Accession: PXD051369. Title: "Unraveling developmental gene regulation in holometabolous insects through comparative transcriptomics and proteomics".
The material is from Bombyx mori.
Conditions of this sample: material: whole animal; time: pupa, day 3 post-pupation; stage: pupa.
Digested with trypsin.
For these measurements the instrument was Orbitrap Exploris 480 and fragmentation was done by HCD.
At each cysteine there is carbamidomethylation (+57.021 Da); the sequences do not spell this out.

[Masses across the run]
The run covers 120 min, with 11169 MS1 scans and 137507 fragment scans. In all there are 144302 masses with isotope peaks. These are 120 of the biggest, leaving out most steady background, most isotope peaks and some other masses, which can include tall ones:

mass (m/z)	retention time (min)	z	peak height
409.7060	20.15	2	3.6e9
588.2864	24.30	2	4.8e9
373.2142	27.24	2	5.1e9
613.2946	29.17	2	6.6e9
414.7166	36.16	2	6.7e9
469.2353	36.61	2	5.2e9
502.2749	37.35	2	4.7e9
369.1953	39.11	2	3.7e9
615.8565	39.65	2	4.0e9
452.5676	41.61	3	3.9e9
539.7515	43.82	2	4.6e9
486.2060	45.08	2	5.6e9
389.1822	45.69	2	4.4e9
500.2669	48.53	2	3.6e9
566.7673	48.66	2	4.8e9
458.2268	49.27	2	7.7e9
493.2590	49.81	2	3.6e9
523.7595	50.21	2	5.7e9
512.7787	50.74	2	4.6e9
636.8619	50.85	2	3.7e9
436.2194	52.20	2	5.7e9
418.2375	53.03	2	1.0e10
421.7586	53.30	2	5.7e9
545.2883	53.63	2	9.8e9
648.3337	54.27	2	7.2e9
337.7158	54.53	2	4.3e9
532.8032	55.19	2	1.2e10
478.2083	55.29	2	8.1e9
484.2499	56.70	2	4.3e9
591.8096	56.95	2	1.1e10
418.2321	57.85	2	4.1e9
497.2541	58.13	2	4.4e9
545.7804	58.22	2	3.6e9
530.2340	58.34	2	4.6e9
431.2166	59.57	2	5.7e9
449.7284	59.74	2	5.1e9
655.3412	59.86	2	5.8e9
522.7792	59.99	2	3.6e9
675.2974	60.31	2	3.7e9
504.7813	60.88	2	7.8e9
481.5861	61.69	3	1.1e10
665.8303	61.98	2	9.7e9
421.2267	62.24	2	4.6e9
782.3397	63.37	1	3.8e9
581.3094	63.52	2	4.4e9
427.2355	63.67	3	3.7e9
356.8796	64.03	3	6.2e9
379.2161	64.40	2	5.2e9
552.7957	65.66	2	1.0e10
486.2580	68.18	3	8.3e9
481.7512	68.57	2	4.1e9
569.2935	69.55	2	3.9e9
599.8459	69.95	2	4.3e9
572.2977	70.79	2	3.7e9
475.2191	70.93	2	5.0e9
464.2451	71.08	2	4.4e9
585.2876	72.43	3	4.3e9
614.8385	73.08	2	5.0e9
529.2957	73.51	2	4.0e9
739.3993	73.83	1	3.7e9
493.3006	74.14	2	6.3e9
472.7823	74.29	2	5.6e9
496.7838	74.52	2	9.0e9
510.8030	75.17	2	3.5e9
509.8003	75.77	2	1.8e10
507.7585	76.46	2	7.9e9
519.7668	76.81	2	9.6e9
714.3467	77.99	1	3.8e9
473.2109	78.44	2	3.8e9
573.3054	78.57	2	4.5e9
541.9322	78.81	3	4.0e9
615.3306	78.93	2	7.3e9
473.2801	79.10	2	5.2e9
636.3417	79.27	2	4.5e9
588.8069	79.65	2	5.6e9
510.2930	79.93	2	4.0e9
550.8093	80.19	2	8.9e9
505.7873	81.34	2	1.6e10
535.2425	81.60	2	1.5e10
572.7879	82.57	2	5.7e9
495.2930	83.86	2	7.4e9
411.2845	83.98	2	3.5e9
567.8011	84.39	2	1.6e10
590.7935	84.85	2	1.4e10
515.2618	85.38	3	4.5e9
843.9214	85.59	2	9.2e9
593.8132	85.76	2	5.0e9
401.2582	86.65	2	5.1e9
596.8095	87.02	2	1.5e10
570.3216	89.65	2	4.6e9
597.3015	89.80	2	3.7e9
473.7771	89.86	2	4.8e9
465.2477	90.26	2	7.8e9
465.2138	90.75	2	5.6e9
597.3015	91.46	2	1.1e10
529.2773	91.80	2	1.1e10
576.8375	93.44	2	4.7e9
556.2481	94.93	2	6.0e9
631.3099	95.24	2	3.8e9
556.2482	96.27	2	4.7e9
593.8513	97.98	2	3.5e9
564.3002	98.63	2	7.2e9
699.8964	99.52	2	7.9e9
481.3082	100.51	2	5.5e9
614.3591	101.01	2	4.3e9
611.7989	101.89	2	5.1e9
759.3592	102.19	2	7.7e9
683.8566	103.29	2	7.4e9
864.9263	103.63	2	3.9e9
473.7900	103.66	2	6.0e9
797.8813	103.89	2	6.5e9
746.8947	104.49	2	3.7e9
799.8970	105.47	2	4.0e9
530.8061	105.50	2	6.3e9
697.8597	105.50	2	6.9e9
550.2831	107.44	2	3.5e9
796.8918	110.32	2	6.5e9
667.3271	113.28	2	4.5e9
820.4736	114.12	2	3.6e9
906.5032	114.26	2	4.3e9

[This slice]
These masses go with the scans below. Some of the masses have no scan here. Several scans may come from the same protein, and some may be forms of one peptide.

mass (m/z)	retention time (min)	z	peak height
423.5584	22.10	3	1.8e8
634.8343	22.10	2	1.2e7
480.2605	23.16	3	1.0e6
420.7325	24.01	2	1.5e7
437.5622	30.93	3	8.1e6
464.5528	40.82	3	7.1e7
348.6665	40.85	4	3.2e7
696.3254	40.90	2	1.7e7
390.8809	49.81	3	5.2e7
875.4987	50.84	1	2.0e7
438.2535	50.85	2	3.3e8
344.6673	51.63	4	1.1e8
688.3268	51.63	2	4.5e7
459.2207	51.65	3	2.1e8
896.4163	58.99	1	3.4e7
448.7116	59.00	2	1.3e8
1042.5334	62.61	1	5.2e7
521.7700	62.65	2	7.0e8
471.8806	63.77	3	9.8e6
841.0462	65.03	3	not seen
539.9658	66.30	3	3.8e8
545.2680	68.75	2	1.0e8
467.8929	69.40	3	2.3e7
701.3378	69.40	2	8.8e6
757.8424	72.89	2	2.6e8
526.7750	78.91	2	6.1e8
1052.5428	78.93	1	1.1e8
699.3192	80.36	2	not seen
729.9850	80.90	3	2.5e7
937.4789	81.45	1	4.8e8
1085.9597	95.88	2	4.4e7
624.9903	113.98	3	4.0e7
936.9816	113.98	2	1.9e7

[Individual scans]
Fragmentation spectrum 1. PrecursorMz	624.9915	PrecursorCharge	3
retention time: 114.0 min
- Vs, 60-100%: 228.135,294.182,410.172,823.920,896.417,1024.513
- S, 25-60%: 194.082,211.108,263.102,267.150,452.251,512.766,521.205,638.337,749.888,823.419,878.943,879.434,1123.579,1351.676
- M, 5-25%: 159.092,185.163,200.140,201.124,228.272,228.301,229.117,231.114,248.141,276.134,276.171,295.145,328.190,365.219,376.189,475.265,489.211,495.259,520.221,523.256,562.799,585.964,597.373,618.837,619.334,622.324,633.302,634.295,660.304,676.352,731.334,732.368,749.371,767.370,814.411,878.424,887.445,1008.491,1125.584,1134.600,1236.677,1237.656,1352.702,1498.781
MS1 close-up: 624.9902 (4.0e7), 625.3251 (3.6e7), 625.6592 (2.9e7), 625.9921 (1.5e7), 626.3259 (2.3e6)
Assigned peaks: y(8) = 1024.513, b(2) = 228.135, int(FFD) = 410.172, y(2) = 294.182, y(7) = 896.417, y(13)^2+ iso1 = 823.920, y(9) = 1123.579, b(2)-17 = 211.108, y(13)^2+ = 823.419, int(FF-28) = 267.150, y(12)^2+ = 749.888, y(14)-17^2+ = 878.943, y(4) = 452.251, y(5) = 638.337, y(11) = 1351.676, int(FD) = 263.102, y(8)^2+ = 512.766, int(FDL) = 376.189, y(6) = 767.370, immonium W = 159.092, int(FFDL) = 523.256, int(QF-28) = 248.141, int(FF) = 295.145, y(10) = 1236.677, b(6)-18 = 732.368, y(11)^2+ = 676.352, y(10)^2+ iso1 = 619.334, y(3) = 365.219, y(14)^2+ = 887.445, int(QF) = 276.134, a(2) = 200.140, y(10)^2+ = 618.837, int(DL-28) = 201.124, y(12) = 1498.781, y(13)-18^2+ = 814.411, y(2)-18 = 276.171, int(DLV) = 328.190, int(DL) = 229.117, y(6)-18 = 749.371
First choice: VQFFDLVKEEWSAFK
Certainty: secure, 99%
Other candidates: none in contention

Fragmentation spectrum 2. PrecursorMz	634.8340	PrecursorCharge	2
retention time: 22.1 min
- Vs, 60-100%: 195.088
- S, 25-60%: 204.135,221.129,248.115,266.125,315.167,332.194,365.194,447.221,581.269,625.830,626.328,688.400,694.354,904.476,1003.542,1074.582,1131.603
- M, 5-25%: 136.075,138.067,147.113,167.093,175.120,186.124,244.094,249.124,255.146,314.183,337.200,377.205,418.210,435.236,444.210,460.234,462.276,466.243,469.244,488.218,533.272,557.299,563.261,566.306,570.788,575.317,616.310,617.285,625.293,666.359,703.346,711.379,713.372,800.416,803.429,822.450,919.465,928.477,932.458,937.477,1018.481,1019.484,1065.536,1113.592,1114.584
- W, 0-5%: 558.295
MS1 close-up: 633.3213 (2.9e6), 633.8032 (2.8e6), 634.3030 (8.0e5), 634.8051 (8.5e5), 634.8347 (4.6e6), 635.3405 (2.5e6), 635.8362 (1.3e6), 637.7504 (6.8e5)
Assigned peaks: b(2) = 195.088, y(11) = 1131.603, b(3) = 266.125, b(6) = 581.269, y(8) = 904.476, b(4) = 365.194, precursor-17^2+ = 626.328, precursor-18^2+ = 625.830, y(4) = 447.221, y(6) = 688.400, y(2) = 204.135, b(3)-18 = 248.115, y(10) = 1074.582, b(7) = 694.354, y(3) = 332.194, y(9) = 1003.542, y(3)-17 = 315.167, y(5) = 575.317, b(9) = 937.477, y(1) = 147.113, y(3)-18 = 314.183, a(2) = 167.093, a(4) = 337.200, y(7) = 803.429, y(11)^2+ = 566.306, b(9)^2+ = 469.244, y(2)-18 = 186.124, a(7) = 666.359, b(9)-18 = 919.465, b(8) = 822.450, b(9)-18^2+ = 460.234, b(5) = 466.243, b(6)-18 = 563.261, y(11)-17 = 1114.584, b(10)^2+ = 533.272, y(11)-18 = 1113.592, int(DQ) = 244.094, b(10) = 1065.536, y(5)-17 = 558.295
First choice: HGAVTDIKDQGK
Certainty: secure, 99%
Other candidates: none in contention

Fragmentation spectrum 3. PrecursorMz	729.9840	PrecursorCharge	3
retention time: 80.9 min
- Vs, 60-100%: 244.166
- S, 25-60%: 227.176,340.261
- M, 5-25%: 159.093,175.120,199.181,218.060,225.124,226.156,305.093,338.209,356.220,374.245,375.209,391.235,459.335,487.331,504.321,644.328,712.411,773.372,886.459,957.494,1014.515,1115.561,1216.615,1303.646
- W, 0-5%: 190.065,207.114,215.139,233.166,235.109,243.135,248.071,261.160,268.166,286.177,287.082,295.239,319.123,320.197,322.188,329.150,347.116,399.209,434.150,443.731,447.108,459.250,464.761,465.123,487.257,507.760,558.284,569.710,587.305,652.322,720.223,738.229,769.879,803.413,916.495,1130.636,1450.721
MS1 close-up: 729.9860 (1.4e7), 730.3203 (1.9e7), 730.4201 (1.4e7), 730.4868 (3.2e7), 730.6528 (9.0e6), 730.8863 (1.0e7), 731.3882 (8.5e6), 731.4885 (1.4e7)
Assigned peaks: y(9) = 1014.515, y(6) = 773.372, y(5) = 644.328, y(7) = 886.459, y(10) = 1115.561, b(3) = 305.093, y(8) = 957.494, b(2) = 218.060, immonium W = 159.093, y(12) = 1303.646, y(11) = 1216.615, y(1) = 175.120, y(2) = 322.188, y(3) = 459.250, b(3)-18 = 287.082, b(6)-18 = 720.223, a(2) = 190.065, int(SCW) = 434.150, y(9)^2+ = 507.760, b(4) = 465.123, b(6) = 738.229, y(7)^2+ = 443.731, y(10)^2+ = 558.284, y(12)^2+ = 652.322, y(13) = 1450.721, b(4)-18 = 447.108, y(4) = 587.305
First choice: CGSCWSFSTTGALEGQHFR
Certainty: secure, 99%
Other candidates: none in contention

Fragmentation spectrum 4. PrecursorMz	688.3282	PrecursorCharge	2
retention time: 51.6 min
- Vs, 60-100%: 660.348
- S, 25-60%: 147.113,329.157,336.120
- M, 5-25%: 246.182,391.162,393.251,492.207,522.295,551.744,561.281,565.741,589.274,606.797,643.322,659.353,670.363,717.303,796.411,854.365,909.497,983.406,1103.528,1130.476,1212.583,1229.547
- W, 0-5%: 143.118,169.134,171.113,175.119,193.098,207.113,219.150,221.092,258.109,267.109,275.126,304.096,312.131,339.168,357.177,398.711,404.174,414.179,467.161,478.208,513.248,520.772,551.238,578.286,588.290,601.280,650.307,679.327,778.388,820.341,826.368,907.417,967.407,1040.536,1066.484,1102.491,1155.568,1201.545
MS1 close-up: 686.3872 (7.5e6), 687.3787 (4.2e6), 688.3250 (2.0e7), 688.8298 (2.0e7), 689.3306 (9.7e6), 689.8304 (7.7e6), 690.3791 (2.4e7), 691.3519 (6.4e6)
Assigned peaks: b(3) = 336.120, y(1) = 147.113, y(6) = 796.411, y(5) = 659.353, b(8) = 983.406, b(9) = 1130.476, y(2) = 246.182, b(8)^2+ = 492.207, b(6) = 717.303, b(9)^2+ = 565.741, y(10)^2+ = 606.797, y(7) = 909.497, y(3) = 393.251, y(4) = 522.295, b(7) = 854.365, b(10) = 1229.547, y(10) = 1212.583, int(HH) = 275.126, b(2) = 221.092, y(8)^2+ = 520.772, int(HEFV) = 513.248, a(7) = 826.368, int(HEF) = 414.179, int(HE) = 267.109, a(2) = 193.098, int(HHEF) = 551.238, y(6)^2+ = 398.711, y(9)^2+ = 578.286, y(9) = 1155.568, int(GDM) = 304.096, y(8) = 1040.536, precursor-18^2+ = 679.327, a(10) = 1201.545, b(4) = 467.161
First choice: YGDMLHHEFVK
Certainty: secure, 99%
Other candidates: none in contention

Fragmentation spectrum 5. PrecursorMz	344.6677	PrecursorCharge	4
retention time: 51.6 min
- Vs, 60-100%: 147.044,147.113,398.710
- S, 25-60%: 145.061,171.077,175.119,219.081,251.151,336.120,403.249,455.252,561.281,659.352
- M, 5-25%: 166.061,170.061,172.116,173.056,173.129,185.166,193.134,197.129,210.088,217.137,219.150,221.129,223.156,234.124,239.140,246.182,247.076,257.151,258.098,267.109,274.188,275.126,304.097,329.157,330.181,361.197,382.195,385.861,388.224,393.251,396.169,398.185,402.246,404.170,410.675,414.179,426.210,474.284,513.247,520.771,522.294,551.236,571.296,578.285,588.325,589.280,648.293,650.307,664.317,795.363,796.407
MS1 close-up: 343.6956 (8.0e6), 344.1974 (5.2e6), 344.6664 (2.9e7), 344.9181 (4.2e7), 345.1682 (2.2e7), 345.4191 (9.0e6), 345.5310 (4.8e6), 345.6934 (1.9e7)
Same neutral mass as scan 4, in a different charge state and at about the same time. Recurring here: that scan's y(2), y(3), y(4), y(5), y(6), y(6)^2+, y(8)^2+ and y(9)^2+.
Assigned peaks: y(1) = 147.113, y(6)^2+ = 398.710, y(5) = 659.352, y(7)^2+ = 455.252, b(3) = 336.120, y(2) = 246.182, y(8)^2+ = 520.771, y(6) = 796.407, y(4) = 522.294, y(5)^2+ = 330.181, y(3) = 393.251, int(HHEF) = 551.236, int(HEFV) = 513.247, int(HEF-18) = 396.169, int(HEF) = 414.179, int(HHE) = 404.170, y(9)^2+ = 578.285, y(9)^3+ = 385.861, y(3)^2+ = 197.129, int(GDM) = 304.097
First choice: YGDMLHHEFVK
Certainty: secure, 99%
Other candidates: none in contention

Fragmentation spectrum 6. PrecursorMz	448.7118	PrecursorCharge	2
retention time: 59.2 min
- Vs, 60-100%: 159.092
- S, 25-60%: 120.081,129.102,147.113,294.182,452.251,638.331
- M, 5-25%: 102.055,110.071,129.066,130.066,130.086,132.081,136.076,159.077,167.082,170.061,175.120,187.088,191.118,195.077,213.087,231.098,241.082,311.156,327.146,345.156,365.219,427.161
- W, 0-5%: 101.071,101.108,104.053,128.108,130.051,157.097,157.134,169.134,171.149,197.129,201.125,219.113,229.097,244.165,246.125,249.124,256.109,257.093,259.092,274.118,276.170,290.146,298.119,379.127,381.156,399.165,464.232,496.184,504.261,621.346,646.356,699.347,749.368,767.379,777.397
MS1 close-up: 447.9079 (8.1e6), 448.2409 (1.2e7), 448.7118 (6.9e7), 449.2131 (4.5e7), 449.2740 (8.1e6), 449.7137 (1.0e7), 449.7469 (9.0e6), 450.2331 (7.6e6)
Against scan 1, this peptide measures about 976.54 Da lighter. The peaks in common include scan 1's y(2), y(3), y(4), y(5) and y(6).
Assigned peaks: immonium W = 159.092, y(4) = 452.251, y(1) = 147.113, y(2) = 294.182, immonium F = 120.081, y(1)-18 = 129.102, y(5) = 638.331, y(1)-17 = 130.086, a(2) = 231.098, a(1) = 102.055, y(3) = 365.219, y(5)-17^2+ = 311.156, b(2)-18 = 241.082, int(WSA-18) = 327.146, int(AF-28) = 191.118, int(WSA) = 345.156, b(3)-18 = 427.161, int(SA) = 159.077, y(2)-18 = 276.170, b(2) = 259.092, int(WS) = 274.118, y(6) = 767.379, int(WS-28) = 246.125, int(WS-18) = 256.109, y(6)-18 = 749.368, int(AF) = 219.113, immonium K = 101.108
First choice: EEWSAFK
Certainty: secure, 99%
Other candidates: none in contention

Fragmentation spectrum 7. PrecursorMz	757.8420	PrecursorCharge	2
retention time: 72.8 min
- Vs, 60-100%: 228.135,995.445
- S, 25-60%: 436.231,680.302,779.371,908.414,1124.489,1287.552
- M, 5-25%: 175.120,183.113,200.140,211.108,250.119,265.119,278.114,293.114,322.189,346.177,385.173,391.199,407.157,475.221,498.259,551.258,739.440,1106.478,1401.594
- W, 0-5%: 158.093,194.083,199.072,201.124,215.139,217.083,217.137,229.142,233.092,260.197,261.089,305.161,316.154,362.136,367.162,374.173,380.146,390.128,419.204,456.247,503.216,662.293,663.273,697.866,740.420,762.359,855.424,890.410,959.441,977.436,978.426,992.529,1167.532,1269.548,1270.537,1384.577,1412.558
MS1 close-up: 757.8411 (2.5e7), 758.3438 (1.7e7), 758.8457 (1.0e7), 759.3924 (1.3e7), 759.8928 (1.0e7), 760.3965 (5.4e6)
Assigned peaks: y(8) = 995.445, b(2) = 228.135, y(9) = 1124.489, y(10) = 1287.552, y(6) = 779.371, y(5) = 680.302, y(3) = 436.231, y(7) = 908.414, b(2)-17 = 211.108, y(4) = 551.258, int(YE-28) = 265.119, int(NY-28) = 250.119, y(1) = 175.120, int(YE) = 293.114, b(3) = 391.199, y(9)-18 = 1106.478, a(2) = 200.140, int(NY) = 278.114, y(11) = 1401.594, int(NYE) = 407.157, y(2) = 322.189, y(8)-18 = 977.436, int(ES) = 217.083, y(7)-18 = 890.410, b(3)-17 = 374.173, int(YES-18) = 362.136, int(YES) = 380.146, y(3)-17 = 419.204, y(8)-17 = 978.426, b(4)-17 = 503.216, y(11)-17 = 1384.577, y(10)-17 = 1270.537, y(10)-18 = 1269.548, y(1)-17 = 158.093, y(5)-18 = 662.293, y(2)-17 = 305.161, y(5)-17 = 663.273, int(ES-18) = 199.072, int(SEV) = 316.154
First choice: LNYESEVEDNFR
Certainty: secure, 99%
Other candidates: none in contention

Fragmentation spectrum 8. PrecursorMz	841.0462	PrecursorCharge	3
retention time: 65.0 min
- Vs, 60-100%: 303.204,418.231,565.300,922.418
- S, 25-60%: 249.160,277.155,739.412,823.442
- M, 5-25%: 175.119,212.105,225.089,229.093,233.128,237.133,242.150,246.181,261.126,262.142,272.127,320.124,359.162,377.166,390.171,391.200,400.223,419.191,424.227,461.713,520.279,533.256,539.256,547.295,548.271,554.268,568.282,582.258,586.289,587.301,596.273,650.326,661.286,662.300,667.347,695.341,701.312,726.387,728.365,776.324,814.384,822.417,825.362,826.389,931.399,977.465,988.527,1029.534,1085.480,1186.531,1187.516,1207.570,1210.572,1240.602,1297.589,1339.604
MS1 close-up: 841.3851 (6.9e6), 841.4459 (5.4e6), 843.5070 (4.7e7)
Assigned peaks: y(8) = 922.418, a(2) = 249.160, b(2) = 277.155, y(9) = 1085.480, y(5) = 533.256, y(6) = 662.300, y(10) = 1186.531, y(8)^2+ = 461.713, y(2) = 262.142, y(7) = 825.362, b(9) = 977.465, int(PYEGVD) = 661.286, b(4) = 520.279, y(3) = 377.166, int(GVD) = 272.127, y(3)-18 = 359.162
First choice: YIKDN[+0.9840]GGIDTEQTYPYEGVDDK
Certainty: probable, 90%
Other candidates: none in contention

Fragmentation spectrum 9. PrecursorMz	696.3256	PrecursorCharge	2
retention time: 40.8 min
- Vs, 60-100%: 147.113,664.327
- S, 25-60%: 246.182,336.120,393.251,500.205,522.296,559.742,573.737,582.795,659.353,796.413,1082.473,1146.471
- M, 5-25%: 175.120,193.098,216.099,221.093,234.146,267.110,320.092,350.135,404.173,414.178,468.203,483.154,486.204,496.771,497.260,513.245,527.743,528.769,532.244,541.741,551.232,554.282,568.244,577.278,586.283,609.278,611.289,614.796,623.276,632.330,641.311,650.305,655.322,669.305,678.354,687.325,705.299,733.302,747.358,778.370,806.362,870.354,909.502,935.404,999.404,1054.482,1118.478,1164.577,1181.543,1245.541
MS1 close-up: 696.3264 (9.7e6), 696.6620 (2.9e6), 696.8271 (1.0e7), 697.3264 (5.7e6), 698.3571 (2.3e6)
Compared with scan 4, the neutral mass is about 15.99 Da heavier. Recurring here: that scan's b(3), y(1), y(2), y(3), y(4), y(5), y(6) and y(7). Moved by the same mass, divided by the ion's charge: scan 4's b(4) to 483.154, b(6) to 733.302, b(7) to 870.354, b(8) to 999.404, b(8)^2+ to 500.205.
Assigned peaks: y(1) = 147.113, precursor-64^2+ = 664.327, y(5) = 659.353, y(2) = 246.182, y(6) = 796.413, b(3) = 336.120, b(9)-64 = 1082.473, b(8)^2+ = 500.205, b(9)^2+ = 573.737, y(3) = 393.251, b(9) = 1146.471, y(4) = 522.296, y(10)-64^2+ = 582.795, b(8)-64 = 935.404, y(10)^2+ = 614.796, b(8) = 999.404, b(10)-64 = 1181.543, b(6) = 733.302, b(6)-64 = 669.305, y(7) = 909.502, y(8)-64^2+ = 496.771, b(7) = 870.354, precursor-18^2+ = 687.325, b(4) = 483.154, y(9)-64^2+ = 554.282, b(2) = 221.093, b(10) = 1245.541, b(7)-64 = 806.362, y(8)^2+ = 528.769, int(HEFV) = 513.245, y(9)-18^2+ = 577.278, y(10)-64 = 1164.577, b(5)-64 = 532.244, a(9) = 1118.478, b(10)^2+ = 623.276, int(HEF) = 414.178, y(9)^2+ = 586.283, int(HE) = 267.110, a(2) = 193.098, int(GDM[+15.9949]) = 320.092
First choice: YGDM[+15.9949]LHHEFVK
Certainty: secure, 99%
Other candidates: none in contention

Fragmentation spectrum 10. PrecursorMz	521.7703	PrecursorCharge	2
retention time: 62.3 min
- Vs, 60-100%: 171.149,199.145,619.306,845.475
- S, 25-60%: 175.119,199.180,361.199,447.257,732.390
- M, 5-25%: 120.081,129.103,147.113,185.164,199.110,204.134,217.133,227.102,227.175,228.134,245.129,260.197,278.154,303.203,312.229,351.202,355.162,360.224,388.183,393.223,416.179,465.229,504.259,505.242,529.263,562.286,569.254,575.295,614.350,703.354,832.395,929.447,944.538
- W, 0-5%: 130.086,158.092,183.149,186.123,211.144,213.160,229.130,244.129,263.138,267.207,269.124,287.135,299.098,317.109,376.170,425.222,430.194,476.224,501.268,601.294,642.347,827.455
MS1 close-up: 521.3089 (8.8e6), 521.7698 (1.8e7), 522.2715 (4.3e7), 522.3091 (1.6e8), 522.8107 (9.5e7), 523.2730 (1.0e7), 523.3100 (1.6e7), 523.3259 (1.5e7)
Assigned peaks: y(2) = 361.199, y(1) = 175.119, y(6) = 832.395, y(7)^2+ = 465.229, y(5) = 703.354, y(7) = 929.447, y(4) = 575.295, y(3) = 476.224, a(2) = 183.149, b(2) = 211.144, y(1)-17 = 158.092
First choice: LPEQVDWR
Certainty: secure, 99%
Other candidates: none in contention
Probably co-isolated: VVLIGDSGVGK [z=2] - y(1) = 147.113, b(2) = 199.145, y(2) = 204.134, y(3) = 303.203, b(3) = 312.229, y(4) = 360.224, y(5) = 447.257, y(6) = 562.286, y(7) = 619.306, y(8) = 732.390, y(9) = 845.475, y(10) = 944.538

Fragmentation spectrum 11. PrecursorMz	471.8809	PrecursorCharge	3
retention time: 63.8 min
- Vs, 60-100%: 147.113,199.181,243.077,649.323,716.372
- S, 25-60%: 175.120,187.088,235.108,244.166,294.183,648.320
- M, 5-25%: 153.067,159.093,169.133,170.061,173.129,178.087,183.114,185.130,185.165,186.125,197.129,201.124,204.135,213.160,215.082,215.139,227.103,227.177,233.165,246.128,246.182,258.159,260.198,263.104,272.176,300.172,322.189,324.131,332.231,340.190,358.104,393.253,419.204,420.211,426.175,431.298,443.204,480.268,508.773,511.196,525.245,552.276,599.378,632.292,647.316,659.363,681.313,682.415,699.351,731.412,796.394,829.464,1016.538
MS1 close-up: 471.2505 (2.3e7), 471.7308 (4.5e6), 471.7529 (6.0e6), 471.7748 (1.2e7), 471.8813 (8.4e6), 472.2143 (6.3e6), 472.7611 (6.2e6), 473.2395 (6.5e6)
Assigned peaks: y(1) = 147.113, y(5) = 659.363, y(2) = 246.182, b(3) = 358.104, y(3)^2+ = 197.129, y(3) = 393.253, b(8)^2+ = 511.196
First choice: YGDM[+15.9949]LHHEFVK plus a sodium ion in place of a proton (+21.982 Da), site not determined
Certainty: outside chance, 35%
Other candidates: other - favoured, 65%

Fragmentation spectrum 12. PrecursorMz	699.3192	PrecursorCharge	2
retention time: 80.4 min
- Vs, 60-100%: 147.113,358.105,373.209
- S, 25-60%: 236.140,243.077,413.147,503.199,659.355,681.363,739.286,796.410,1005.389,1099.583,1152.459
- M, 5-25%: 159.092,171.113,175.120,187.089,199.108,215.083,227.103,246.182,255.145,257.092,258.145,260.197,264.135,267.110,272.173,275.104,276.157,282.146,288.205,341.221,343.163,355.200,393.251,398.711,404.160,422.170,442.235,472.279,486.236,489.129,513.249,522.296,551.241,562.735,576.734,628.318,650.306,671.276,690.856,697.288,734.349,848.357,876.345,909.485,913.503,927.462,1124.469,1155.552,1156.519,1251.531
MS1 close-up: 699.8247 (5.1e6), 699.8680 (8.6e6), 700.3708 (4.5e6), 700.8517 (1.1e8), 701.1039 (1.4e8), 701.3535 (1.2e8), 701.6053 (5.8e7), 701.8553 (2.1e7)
Assigned peaks: nothing assigned
First choice: no peptide assigned

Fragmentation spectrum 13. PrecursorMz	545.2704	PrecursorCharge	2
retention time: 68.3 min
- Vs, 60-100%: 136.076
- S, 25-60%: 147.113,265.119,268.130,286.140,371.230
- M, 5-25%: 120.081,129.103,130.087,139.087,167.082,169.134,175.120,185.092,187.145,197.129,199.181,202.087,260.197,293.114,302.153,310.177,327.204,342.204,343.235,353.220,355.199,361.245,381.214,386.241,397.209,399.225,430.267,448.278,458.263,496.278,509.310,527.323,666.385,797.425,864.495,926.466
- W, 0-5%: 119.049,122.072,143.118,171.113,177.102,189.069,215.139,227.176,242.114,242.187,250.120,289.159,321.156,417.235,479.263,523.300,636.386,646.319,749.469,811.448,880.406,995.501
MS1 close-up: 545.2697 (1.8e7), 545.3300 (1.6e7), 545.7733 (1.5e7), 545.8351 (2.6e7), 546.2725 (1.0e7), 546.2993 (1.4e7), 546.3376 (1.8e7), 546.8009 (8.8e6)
Assigned peaks: immonium Y = 136.076, a(2) = 265.119, y(1) = 147.113, y(1)-18 = 129.103, y(7) = 797.425, y(3) = 397.209, b(2) = 293.114, y(6) = 666.385, y(1)-17 = 130.087, y(4) = 496.278, y(8) = 926.466, int(MGL) = 302.153, y(2) = 310.177
First choice: YEMGLVSYK
Certainty: secure, 99%
Other candidates: none in contention
Probably co-isolated: LLDIIHPAAK [z=2] - b(2) = 227.176, b(3) = 342.204, y(4) = 386.241, y(5) = 523.300, y(6) = 636.386, y(7) = 749.469, y(8) = 864.495

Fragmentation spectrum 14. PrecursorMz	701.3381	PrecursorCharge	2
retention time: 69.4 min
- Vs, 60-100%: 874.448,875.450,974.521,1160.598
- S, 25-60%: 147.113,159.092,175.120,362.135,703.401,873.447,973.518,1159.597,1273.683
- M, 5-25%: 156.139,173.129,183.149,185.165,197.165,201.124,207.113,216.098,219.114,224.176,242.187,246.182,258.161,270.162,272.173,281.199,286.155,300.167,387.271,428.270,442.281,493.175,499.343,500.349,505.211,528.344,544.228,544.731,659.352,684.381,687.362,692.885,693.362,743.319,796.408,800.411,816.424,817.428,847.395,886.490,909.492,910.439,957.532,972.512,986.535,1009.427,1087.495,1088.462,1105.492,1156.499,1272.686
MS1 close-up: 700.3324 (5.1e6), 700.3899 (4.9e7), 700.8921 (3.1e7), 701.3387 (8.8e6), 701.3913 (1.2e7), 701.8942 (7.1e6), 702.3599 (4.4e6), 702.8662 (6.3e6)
Assigned peaks: y(1) = 147.113, b(3) = 362.135, b(8)^2+ = 505.211, y(6) = 796.408, y(2) = 246.182, b(8) = 1009.427, y(5) = 659.352, b(9) = 1156.499, y(7) = 909.492, a(2) = 219.114, b(4) = 493.175, b(6) = 743.319
First choice: [+26.0157]-YGDMLHHEFVK
Certainty: outside chance, 35%
Other candidates: other - favoured, 65%

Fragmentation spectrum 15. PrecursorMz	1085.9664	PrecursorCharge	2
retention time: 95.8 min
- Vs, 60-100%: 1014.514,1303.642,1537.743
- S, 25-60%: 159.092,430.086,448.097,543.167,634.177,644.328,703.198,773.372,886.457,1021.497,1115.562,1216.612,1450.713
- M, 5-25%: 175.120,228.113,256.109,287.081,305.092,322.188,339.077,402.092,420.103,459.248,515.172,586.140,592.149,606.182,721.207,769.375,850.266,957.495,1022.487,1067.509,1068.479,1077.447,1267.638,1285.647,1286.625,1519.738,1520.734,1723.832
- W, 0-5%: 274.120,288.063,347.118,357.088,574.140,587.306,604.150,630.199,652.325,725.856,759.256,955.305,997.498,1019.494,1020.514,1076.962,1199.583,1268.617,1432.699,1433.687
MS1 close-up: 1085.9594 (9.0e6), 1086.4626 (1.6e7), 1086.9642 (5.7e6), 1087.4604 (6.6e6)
Assigned peaks: nothing assigned
First choice: unknown

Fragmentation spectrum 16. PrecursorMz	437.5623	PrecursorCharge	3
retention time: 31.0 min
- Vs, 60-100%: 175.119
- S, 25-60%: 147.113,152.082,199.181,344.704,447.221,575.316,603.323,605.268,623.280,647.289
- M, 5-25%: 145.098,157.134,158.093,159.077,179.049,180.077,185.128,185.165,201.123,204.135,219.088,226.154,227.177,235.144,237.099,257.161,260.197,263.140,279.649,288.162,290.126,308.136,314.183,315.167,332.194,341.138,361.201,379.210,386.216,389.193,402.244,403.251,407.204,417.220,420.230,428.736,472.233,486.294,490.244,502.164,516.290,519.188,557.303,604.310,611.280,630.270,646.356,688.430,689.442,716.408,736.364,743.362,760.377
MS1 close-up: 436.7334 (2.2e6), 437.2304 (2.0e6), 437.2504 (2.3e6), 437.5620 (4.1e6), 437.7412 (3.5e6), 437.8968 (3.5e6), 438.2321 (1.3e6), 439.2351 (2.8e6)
Relative to scan 2, the neutral mass is about 42.01 Da heavier. Recurring here: scan 2's y(1), y(2), y(3), y(4) and y(5). Moved by the same mass: that scan's b(2) to 237.099, b(3) to 308.136, b(4) to 407.204, b(6) to 623.280, b(7) to 736.364.
Assigned peaks: y(5) = 575.316, b(6) = 623.280, y(4) = 447.221, y(1) = 147.113, a(1) = 152.082, y(6)^2+ = 344.704, b(6)-18 = 605.268, b(4) = 407.204, b(3) = 308.136, b(3)-18 = 290.126, y(2) = 204.135, y(3)-17 = 315.167, b(9)^2+ = 490.244, y(3) = 332.194, a(4) = 379.210, b(2) = 237.099, y(5)^2+ = 288.162, b(2)-18 = 219.088, y(5)-17^2+ = 279.649, y(3)-18 = 314.183, b(4)-18 = 389.193, b(1) = 180.077, b(7) = 736.364, y(5)-18 = 557.303
First choice: [+42.0106]-HGAVTDIKDQGK
Certainty: favoured, 80%
Other candidates: other - outside chance, 20%

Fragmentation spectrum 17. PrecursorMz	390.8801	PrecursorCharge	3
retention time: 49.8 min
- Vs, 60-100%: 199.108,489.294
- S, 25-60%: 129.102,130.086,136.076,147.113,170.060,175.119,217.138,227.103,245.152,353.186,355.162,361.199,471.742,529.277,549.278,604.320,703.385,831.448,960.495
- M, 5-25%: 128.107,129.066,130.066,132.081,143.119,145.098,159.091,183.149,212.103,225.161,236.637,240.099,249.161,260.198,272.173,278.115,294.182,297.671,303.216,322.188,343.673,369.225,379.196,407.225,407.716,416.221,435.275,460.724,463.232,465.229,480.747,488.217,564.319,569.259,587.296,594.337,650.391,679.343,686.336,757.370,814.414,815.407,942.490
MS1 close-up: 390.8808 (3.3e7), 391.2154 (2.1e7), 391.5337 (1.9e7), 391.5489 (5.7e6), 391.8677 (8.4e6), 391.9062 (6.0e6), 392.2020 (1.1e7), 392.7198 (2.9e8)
Against scan 10, the neutral mass is about 128.09 Da heavier. Moved by the same mass: that scan's y(1) to 303.216 (y(2) here), y(2) to 489.294 (y(3) here), y(3) to 604.320 (y(4) here), y(4) to 703.385 (y(5) here), y(5) to 831.448 (y(6) here).
Assigned peaks: y(3) = 489.294, int(PE-28) = 199.108, int(PE) = 227.103, y(1)-18 = 129.102, y(6) = 831.448, y(1) = 147.113, y(8)^2+ = 529.277, y(4) = 604.320, int(PEQ) = 355.162, y(1)-17 = 130.086, y(7) = 960.495, y(5) = 703.385, y(3)^2+ = 245.152, y(8)^3+ = 353.186, y(7)-18^2+ = 471.742, immonium W = 159.091, y(6)-17^2+ = 407.716, y(6)-17 = 814.414, int(PEQVD) = 569.259, y(6)-18^2+ = 407.225, y(7)^2+ = 480.747, a(2) = 183.149, y(2) = 303.216, y(3)-17^2+ = 236.637, y(6)^2+ = 416.221, y(4)-17 = 587.296, y(7)-18 = 942.490
First choice: LPEQVDWRK
Certainty: secure, 99%
Other candidates: none in contention

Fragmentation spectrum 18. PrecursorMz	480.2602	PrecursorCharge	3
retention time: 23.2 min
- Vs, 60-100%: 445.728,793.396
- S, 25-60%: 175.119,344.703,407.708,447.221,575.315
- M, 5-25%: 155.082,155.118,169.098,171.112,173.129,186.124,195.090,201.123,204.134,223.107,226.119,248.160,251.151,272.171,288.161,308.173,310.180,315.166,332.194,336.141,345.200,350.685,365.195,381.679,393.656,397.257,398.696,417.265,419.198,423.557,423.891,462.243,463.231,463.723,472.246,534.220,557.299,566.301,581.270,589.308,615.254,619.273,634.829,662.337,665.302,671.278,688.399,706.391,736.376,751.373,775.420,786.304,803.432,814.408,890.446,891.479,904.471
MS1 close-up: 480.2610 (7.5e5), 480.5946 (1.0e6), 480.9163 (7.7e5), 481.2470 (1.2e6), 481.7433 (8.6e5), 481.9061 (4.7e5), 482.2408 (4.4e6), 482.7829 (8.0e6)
Against scan 2, the neutral mass is about 170.11 Da heavier. Recurring here: that scan's y(2), y(3), y(4), y(5), y(6), y(7), y(8) and y(11)^2+. Shifted by that mass: scan 2's b(2) to 365.195 (b(3) here), b(6) to 751.373 (b(7) here).
Assigned peaks: y(4) = 447.221, y(5) = 575.315, y(6)^2+ = 344.703, y(12)^2+ = 634.829, y(3) = 332.194, b(1) = 171.112, y(12)^3+ iso1 = 423.891, y(2)-18 = 186.124, y(2) = 204.134, y(6) = 688.399, y(7) = 803.432, b(2) = 308.173, b(7) = 751.373, y(12)^3+ = 423.557, b(4)-17 = 419.198, y(8) = 904.471, y(11)^2+ = 566.301, y(3)-17 = 315.166, y(5)-18 = 557.299, y(5)^2+ = 288.161, b(3) = 365.195
First choice: [+42.0106]-KHGAVTDIKDQGK
Certainty: probable, 90%
Other candidates: none in contention

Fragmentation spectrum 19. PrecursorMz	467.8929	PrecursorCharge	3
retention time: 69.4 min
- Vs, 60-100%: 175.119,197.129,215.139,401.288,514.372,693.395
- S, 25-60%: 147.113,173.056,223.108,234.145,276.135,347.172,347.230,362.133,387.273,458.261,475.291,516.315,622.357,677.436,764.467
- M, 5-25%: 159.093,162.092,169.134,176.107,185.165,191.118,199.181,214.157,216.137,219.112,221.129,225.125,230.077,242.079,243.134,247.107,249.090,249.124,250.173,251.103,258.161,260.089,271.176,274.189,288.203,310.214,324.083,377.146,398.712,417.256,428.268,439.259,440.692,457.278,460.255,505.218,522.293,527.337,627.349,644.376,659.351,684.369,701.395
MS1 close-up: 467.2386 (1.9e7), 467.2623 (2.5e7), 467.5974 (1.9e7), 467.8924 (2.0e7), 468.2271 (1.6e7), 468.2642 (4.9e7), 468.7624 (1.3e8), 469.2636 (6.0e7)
Against scan 4, this peptide measures about 26.02 Da heavier. The peaks in common include that scan's y(1), y(4), y(5) and y(6)^2+. Shifted by that mass, divided by the ion's charge: that scan's b(2) to 247.107, b(3) to 362.133, b(8)^2+ to 505.218.
Assigned peaks: y(3)^2+ = 197.129, y(1) = 147.113, b(3) = 362.133, a(2) = 219.112, a(1) = 162.092, b(2) = 247.107, b(8)^2+ = 505.218, y(5) = 659.351, b(7)^2+ = 440.692, y(4) = 522.293, y(6)^2+ = 398.712
First choice: [+26.0157]-YGDMLHHEFVK
Certainty: favoured, 80%
Other candidates: other - outside chance, 20%

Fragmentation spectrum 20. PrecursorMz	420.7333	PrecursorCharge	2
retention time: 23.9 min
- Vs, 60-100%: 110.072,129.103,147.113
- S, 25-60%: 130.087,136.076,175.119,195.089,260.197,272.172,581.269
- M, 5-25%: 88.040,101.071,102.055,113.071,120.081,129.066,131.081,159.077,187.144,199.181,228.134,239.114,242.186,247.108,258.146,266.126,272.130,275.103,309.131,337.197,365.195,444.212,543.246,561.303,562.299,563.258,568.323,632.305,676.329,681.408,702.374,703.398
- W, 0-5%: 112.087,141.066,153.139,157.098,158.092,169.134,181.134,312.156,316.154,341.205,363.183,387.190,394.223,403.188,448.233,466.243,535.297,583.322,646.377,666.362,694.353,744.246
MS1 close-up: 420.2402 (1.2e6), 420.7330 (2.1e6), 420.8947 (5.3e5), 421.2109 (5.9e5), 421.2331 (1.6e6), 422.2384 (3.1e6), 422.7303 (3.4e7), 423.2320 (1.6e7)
Relative to scan 2, this peptide measures about 428.20 Da lighter. Recurring here: scan 2's b(2), b(3), b(4), b(5), b(6), b(7) and y(1). Shifted by that mass: that scan's y(6) to 260.197 (y(2) here), y(10) to 646.377 (y(6) here), y(11) to 703.398 (y(7) here).
Assigned peaks: immonium H = 110.072, y(1) = 147.113, y(1)-18 = 129.103, b(6) = 581.269, y(2) = 260.197, y(1)-17 = 130.087, b(2) = 195.089, b(3) = 266.126, b(4) = 365.195, y(7) = 703.398, b(6)-18 = 563.258, int(GA-28) = 101.071, immonium D = 88.040, y(2)-18 = 242.186, int(GAV) = 228.134, int(GA) = 129.066, a(4) = 337.197, a(7) = 666.362, b(5)-18 = 448.233, int(AVTD) = 387.190, b(7) = 694.353, b(5) = 466.243, int(VTD) = 316.154, y(6) = 646.377
First choice: HGAVTDIK
Certainty: secure, 99%
Other candidates: none in contention

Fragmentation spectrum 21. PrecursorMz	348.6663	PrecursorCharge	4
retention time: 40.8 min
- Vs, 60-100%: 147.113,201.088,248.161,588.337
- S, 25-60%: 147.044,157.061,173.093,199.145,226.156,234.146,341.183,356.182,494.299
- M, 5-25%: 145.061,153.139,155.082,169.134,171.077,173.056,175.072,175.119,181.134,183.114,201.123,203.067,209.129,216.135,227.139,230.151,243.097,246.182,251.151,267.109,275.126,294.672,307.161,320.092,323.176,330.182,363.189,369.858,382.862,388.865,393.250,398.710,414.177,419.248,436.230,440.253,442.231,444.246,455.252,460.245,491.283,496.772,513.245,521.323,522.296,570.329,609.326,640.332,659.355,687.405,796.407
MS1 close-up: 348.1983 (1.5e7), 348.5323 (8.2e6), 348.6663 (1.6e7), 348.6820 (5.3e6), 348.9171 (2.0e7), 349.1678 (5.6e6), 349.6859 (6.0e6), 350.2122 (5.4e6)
Same neutral mass as scan 9, at another charge and at about the same time. Shared peaks include scan 9's y(1), y(2), y(3), y(4), y(5) and y(6).
Assigned peaks: y(1) = 147.113, y(6)^2+ = 398.710, y(5) = 659.355, y(7)^2+ = 455.252, y(5)^2+ = 330.182, y(2) = 246.182, y(4) = 522.296, y(3) = 393.250, y(6) = 796.407
First choice: YGDM[+15.9949]LHHEFVK
Certainty: secure, 99%
Other candidates: none in contention

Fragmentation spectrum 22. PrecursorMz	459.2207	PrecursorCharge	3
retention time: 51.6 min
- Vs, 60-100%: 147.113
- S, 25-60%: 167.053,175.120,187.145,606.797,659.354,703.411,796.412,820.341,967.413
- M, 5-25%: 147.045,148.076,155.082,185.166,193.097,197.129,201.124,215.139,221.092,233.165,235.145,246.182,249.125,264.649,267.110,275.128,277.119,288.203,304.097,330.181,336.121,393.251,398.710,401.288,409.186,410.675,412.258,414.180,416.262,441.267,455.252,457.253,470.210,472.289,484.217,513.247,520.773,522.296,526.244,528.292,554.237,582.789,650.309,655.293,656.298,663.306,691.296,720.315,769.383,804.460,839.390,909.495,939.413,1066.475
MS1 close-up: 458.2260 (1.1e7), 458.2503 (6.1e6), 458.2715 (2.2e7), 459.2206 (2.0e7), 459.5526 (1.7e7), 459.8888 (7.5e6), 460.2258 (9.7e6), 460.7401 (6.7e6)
Same neutral mass as scan 5, at another charge and at about the same time. Recurring here: that scan's y(3)^2+, y(4), y(5), y(5)^2+, y(6), y(6)^2+, y(7)^2+ and y(8)^2+.
Assigned peaks: y(1) = 147.113, y(5) = 659.354, y(10)^2+ = 606.797, y(6) = 796.412, y(6)^2+ = 398.710, y(2) = 246.182, int(GDM) = 304.097, y(3) = 393.251, a(2) = 193.097, y(4) = 522.296, y(8)^2+ = 520.773, b(2) = 221.092, y(3)^2+ = 197.129, int(HEFV) = 513.247, y(7)^2+ = 455.252, y(7) = 909.495, y(5)^2+ = 330.181, b(3) = 336.121, int(HEF) = 414.180
First choice: YGDMLHHEFVK
Certainty: secure, 99%
Other candidates: none in contention

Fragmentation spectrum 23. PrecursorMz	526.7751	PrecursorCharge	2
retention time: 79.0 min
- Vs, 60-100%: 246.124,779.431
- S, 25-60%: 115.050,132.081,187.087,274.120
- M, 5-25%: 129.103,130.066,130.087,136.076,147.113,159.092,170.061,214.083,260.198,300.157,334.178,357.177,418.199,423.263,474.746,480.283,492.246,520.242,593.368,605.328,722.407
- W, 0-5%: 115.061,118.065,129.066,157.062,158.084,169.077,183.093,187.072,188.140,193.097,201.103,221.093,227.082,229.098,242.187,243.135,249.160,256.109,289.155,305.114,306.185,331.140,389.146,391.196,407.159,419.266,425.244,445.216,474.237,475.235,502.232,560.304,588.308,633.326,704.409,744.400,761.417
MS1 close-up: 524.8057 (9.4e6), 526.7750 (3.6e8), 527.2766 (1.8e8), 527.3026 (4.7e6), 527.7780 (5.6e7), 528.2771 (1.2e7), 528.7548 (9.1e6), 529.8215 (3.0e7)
Assigned peaks: a(2) = 246.124, y(7) = 779.431, b(2) = 274.120, y(5) = 593.368, y(2) = 260.198, immonium W = 159.092, y(4) = 480.283, y(1) = 147.113, int(LGY) = 334.178, int(GELG) = 357.177, immonium Y = 136.076, int(GEL) = 300.157, y(1)-18 = 129.103, y(1)-17 = 130.087, y(6) = 722.407, y(3) = 423.263, y(8)-17^2+ = 474.746, int(GY) = 221.093, y(7)-18 = 761.417, int(GE) = 187.072, y(2)-18 = 242.187, b(3) = 331.140, int(GY-28) = 193.097, b(2)-18 = 256.109, int(EL) = 243.135
First choice: SWGELGYIK
Certainty: secure, 99%
Other candidates: none in contention

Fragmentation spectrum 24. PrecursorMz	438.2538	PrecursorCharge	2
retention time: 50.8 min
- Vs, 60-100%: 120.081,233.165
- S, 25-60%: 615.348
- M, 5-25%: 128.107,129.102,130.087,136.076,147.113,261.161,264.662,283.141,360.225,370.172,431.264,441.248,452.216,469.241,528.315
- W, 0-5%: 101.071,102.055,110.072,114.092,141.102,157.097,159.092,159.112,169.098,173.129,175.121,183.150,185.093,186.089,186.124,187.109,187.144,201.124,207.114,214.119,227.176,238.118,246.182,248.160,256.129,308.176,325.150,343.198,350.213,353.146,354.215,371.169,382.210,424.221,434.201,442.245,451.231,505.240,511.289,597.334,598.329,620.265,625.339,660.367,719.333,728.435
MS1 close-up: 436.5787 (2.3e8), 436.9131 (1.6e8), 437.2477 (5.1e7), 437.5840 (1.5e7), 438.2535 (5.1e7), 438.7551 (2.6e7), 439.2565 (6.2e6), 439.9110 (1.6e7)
Assigned peaks: immonium F = 120.081, a(2) = 233.165, y(6) = 615.348, y(5) = 528.315, int(SPAN) = 370.172, b(2) = 261.161, y(1)-18 = 129.102, y(1) = 147.113, y(3) = 360.225, int(PAN) = 283.141, y(5)^2+ = 264.662, y(1)-17 = 130.087, y(4) = 431.264, y(6)-18 = 597.334, int(SP) = 185.093, y(7) = 728.435, int(IS) = 201.124, int(SP-28) = 157.097, y(2) = 246.182, int(PANV) = 382.210, y(3)-17 = 343.198, int(SPA) = 256.129, int(SPA-18) = 238.118, int(NV-28) = 186.124, int(PA) = 169.098, int(NV) = 214.119, int(AN) = 186.089, int(IS-28) = 173.129, y(5)-17 = 511.289, int(PA-28) = 141.102, y(6)^2+ = 308.176
First choice: FISPANVK
Certainty: secure, 99%
Other candidates: none in contention

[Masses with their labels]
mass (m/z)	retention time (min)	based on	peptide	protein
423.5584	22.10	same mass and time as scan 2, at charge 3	HGAVTDIKDQGK	Fibroinase (Q6T9Z7)
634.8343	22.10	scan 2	HGAVTDIKDQGK	Fibroinase (Q6T9Z7)
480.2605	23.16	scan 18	[+42.0106]-KHGAVTDIKDQGK	Fibroinase (Q6T9Z7)
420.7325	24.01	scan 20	HGAVTDIK	Fibroinase (Q6T9Z7)
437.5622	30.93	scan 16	[+42.0106]-HGAVTDIKDQGK (uncertain)	Fibroinase (Q6T9Z7), if the peptide is right
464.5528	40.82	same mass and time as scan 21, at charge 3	YGDM[+15.9949]LHHEFVK	Fibroinase (Q6T9Z7)
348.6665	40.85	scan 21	YGDM[+15.9949]LHHEFVK	Fibroinase (Q6T9Z7)
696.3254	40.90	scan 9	YGDM[+15.9949]LHHEFVK	Fibroinase (Q6T9Z7)
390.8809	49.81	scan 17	LPEQVDWRK	Fibroinase (Q6T9Z7)
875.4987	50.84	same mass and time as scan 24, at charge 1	FISPANVK	Fibroinase (Q6T9Z7)
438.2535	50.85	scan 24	FISPANVK	Fibroinase (Q6T9Z7)
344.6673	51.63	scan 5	YGDMLHHEFVK	Fibroinase (Q6T9Z7)
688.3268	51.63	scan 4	YGDMLHHEFVK	Fibroinase (Q6T9Z7)
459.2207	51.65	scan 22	YGDMLHHEFVK	Fibroinase (Q6T9Z7)
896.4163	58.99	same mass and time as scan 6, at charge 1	EEWSAFK	Fibroinase (Q6T9Z7)
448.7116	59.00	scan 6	EEWSAFK	Fibroinase (Q6T9Z7)
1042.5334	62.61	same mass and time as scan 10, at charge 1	LPEQVDWR	Fibroinase (Q6T9Z7)
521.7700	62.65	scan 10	LPEQVDWR	Fibroinase (Q6T9Z7)
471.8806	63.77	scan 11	YGDM[+15.9949]LHHEFVK plus a sodium ion in place of a proton (+21.982 Da), site not determined (only a guess)	Fibroinase (Q6T9Z7), if the peptide is right
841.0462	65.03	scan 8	YIKDN[+0.9840]GGIDTEQTYPYEGVDDK	Fibroinase (Q6T9Z7)
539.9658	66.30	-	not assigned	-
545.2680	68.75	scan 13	YEMGLVSYK	Fibroinase (Q6T9Z7)
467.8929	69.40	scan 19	[+26.0157]-YGDMLHHEFVK (uncertain)	Fibroinase (Q6T9Z7), if the peptide is right
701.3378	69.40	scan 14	[+26.0157]-YGDMLHHEFVK (only a guess)	Fibroinase (Q6T9Z7), if the peptide is right
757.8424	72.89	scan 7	LNYESEVEDNFR	Fibroinase (Q6T9Z7)
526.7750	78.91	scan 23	SWGELGYIK	Fibroinase (Q6T9Z7)
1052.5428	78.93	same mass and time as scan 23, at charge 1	SWGELGYIK	Fibroinase (Q6T9Z7)
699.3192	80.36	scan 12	not assigned	-
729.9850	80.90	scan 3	CGSCWSFSTTGALEGQHFR	Fibroinase (Q6T9Z7)
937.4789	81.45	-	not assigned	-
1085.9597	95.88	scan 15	not assigned	-
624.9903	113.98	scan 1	VQFFDLVKEEWSAFK	Fibroinase (Q6T9Z7)
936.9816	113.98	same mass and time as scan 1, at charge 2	VQFFDLVKEEWSAFK	Fibroinase (Q6T9Z7)

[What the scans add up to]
- Scans 1, 2, 3, 4, 5, 6, 7, 8, 9, 10, 13, 17, 18, 20, 21, 22, 23 and 24: 14 peptides of Fibroinase (Q6T9Z7). These scans cover residues 17-31, 36-47, 65-73, 79-89, 116-163, 199-220 and 313-321 of its 341 residues. Scans 11, 14, 16 and 19 may belong here too.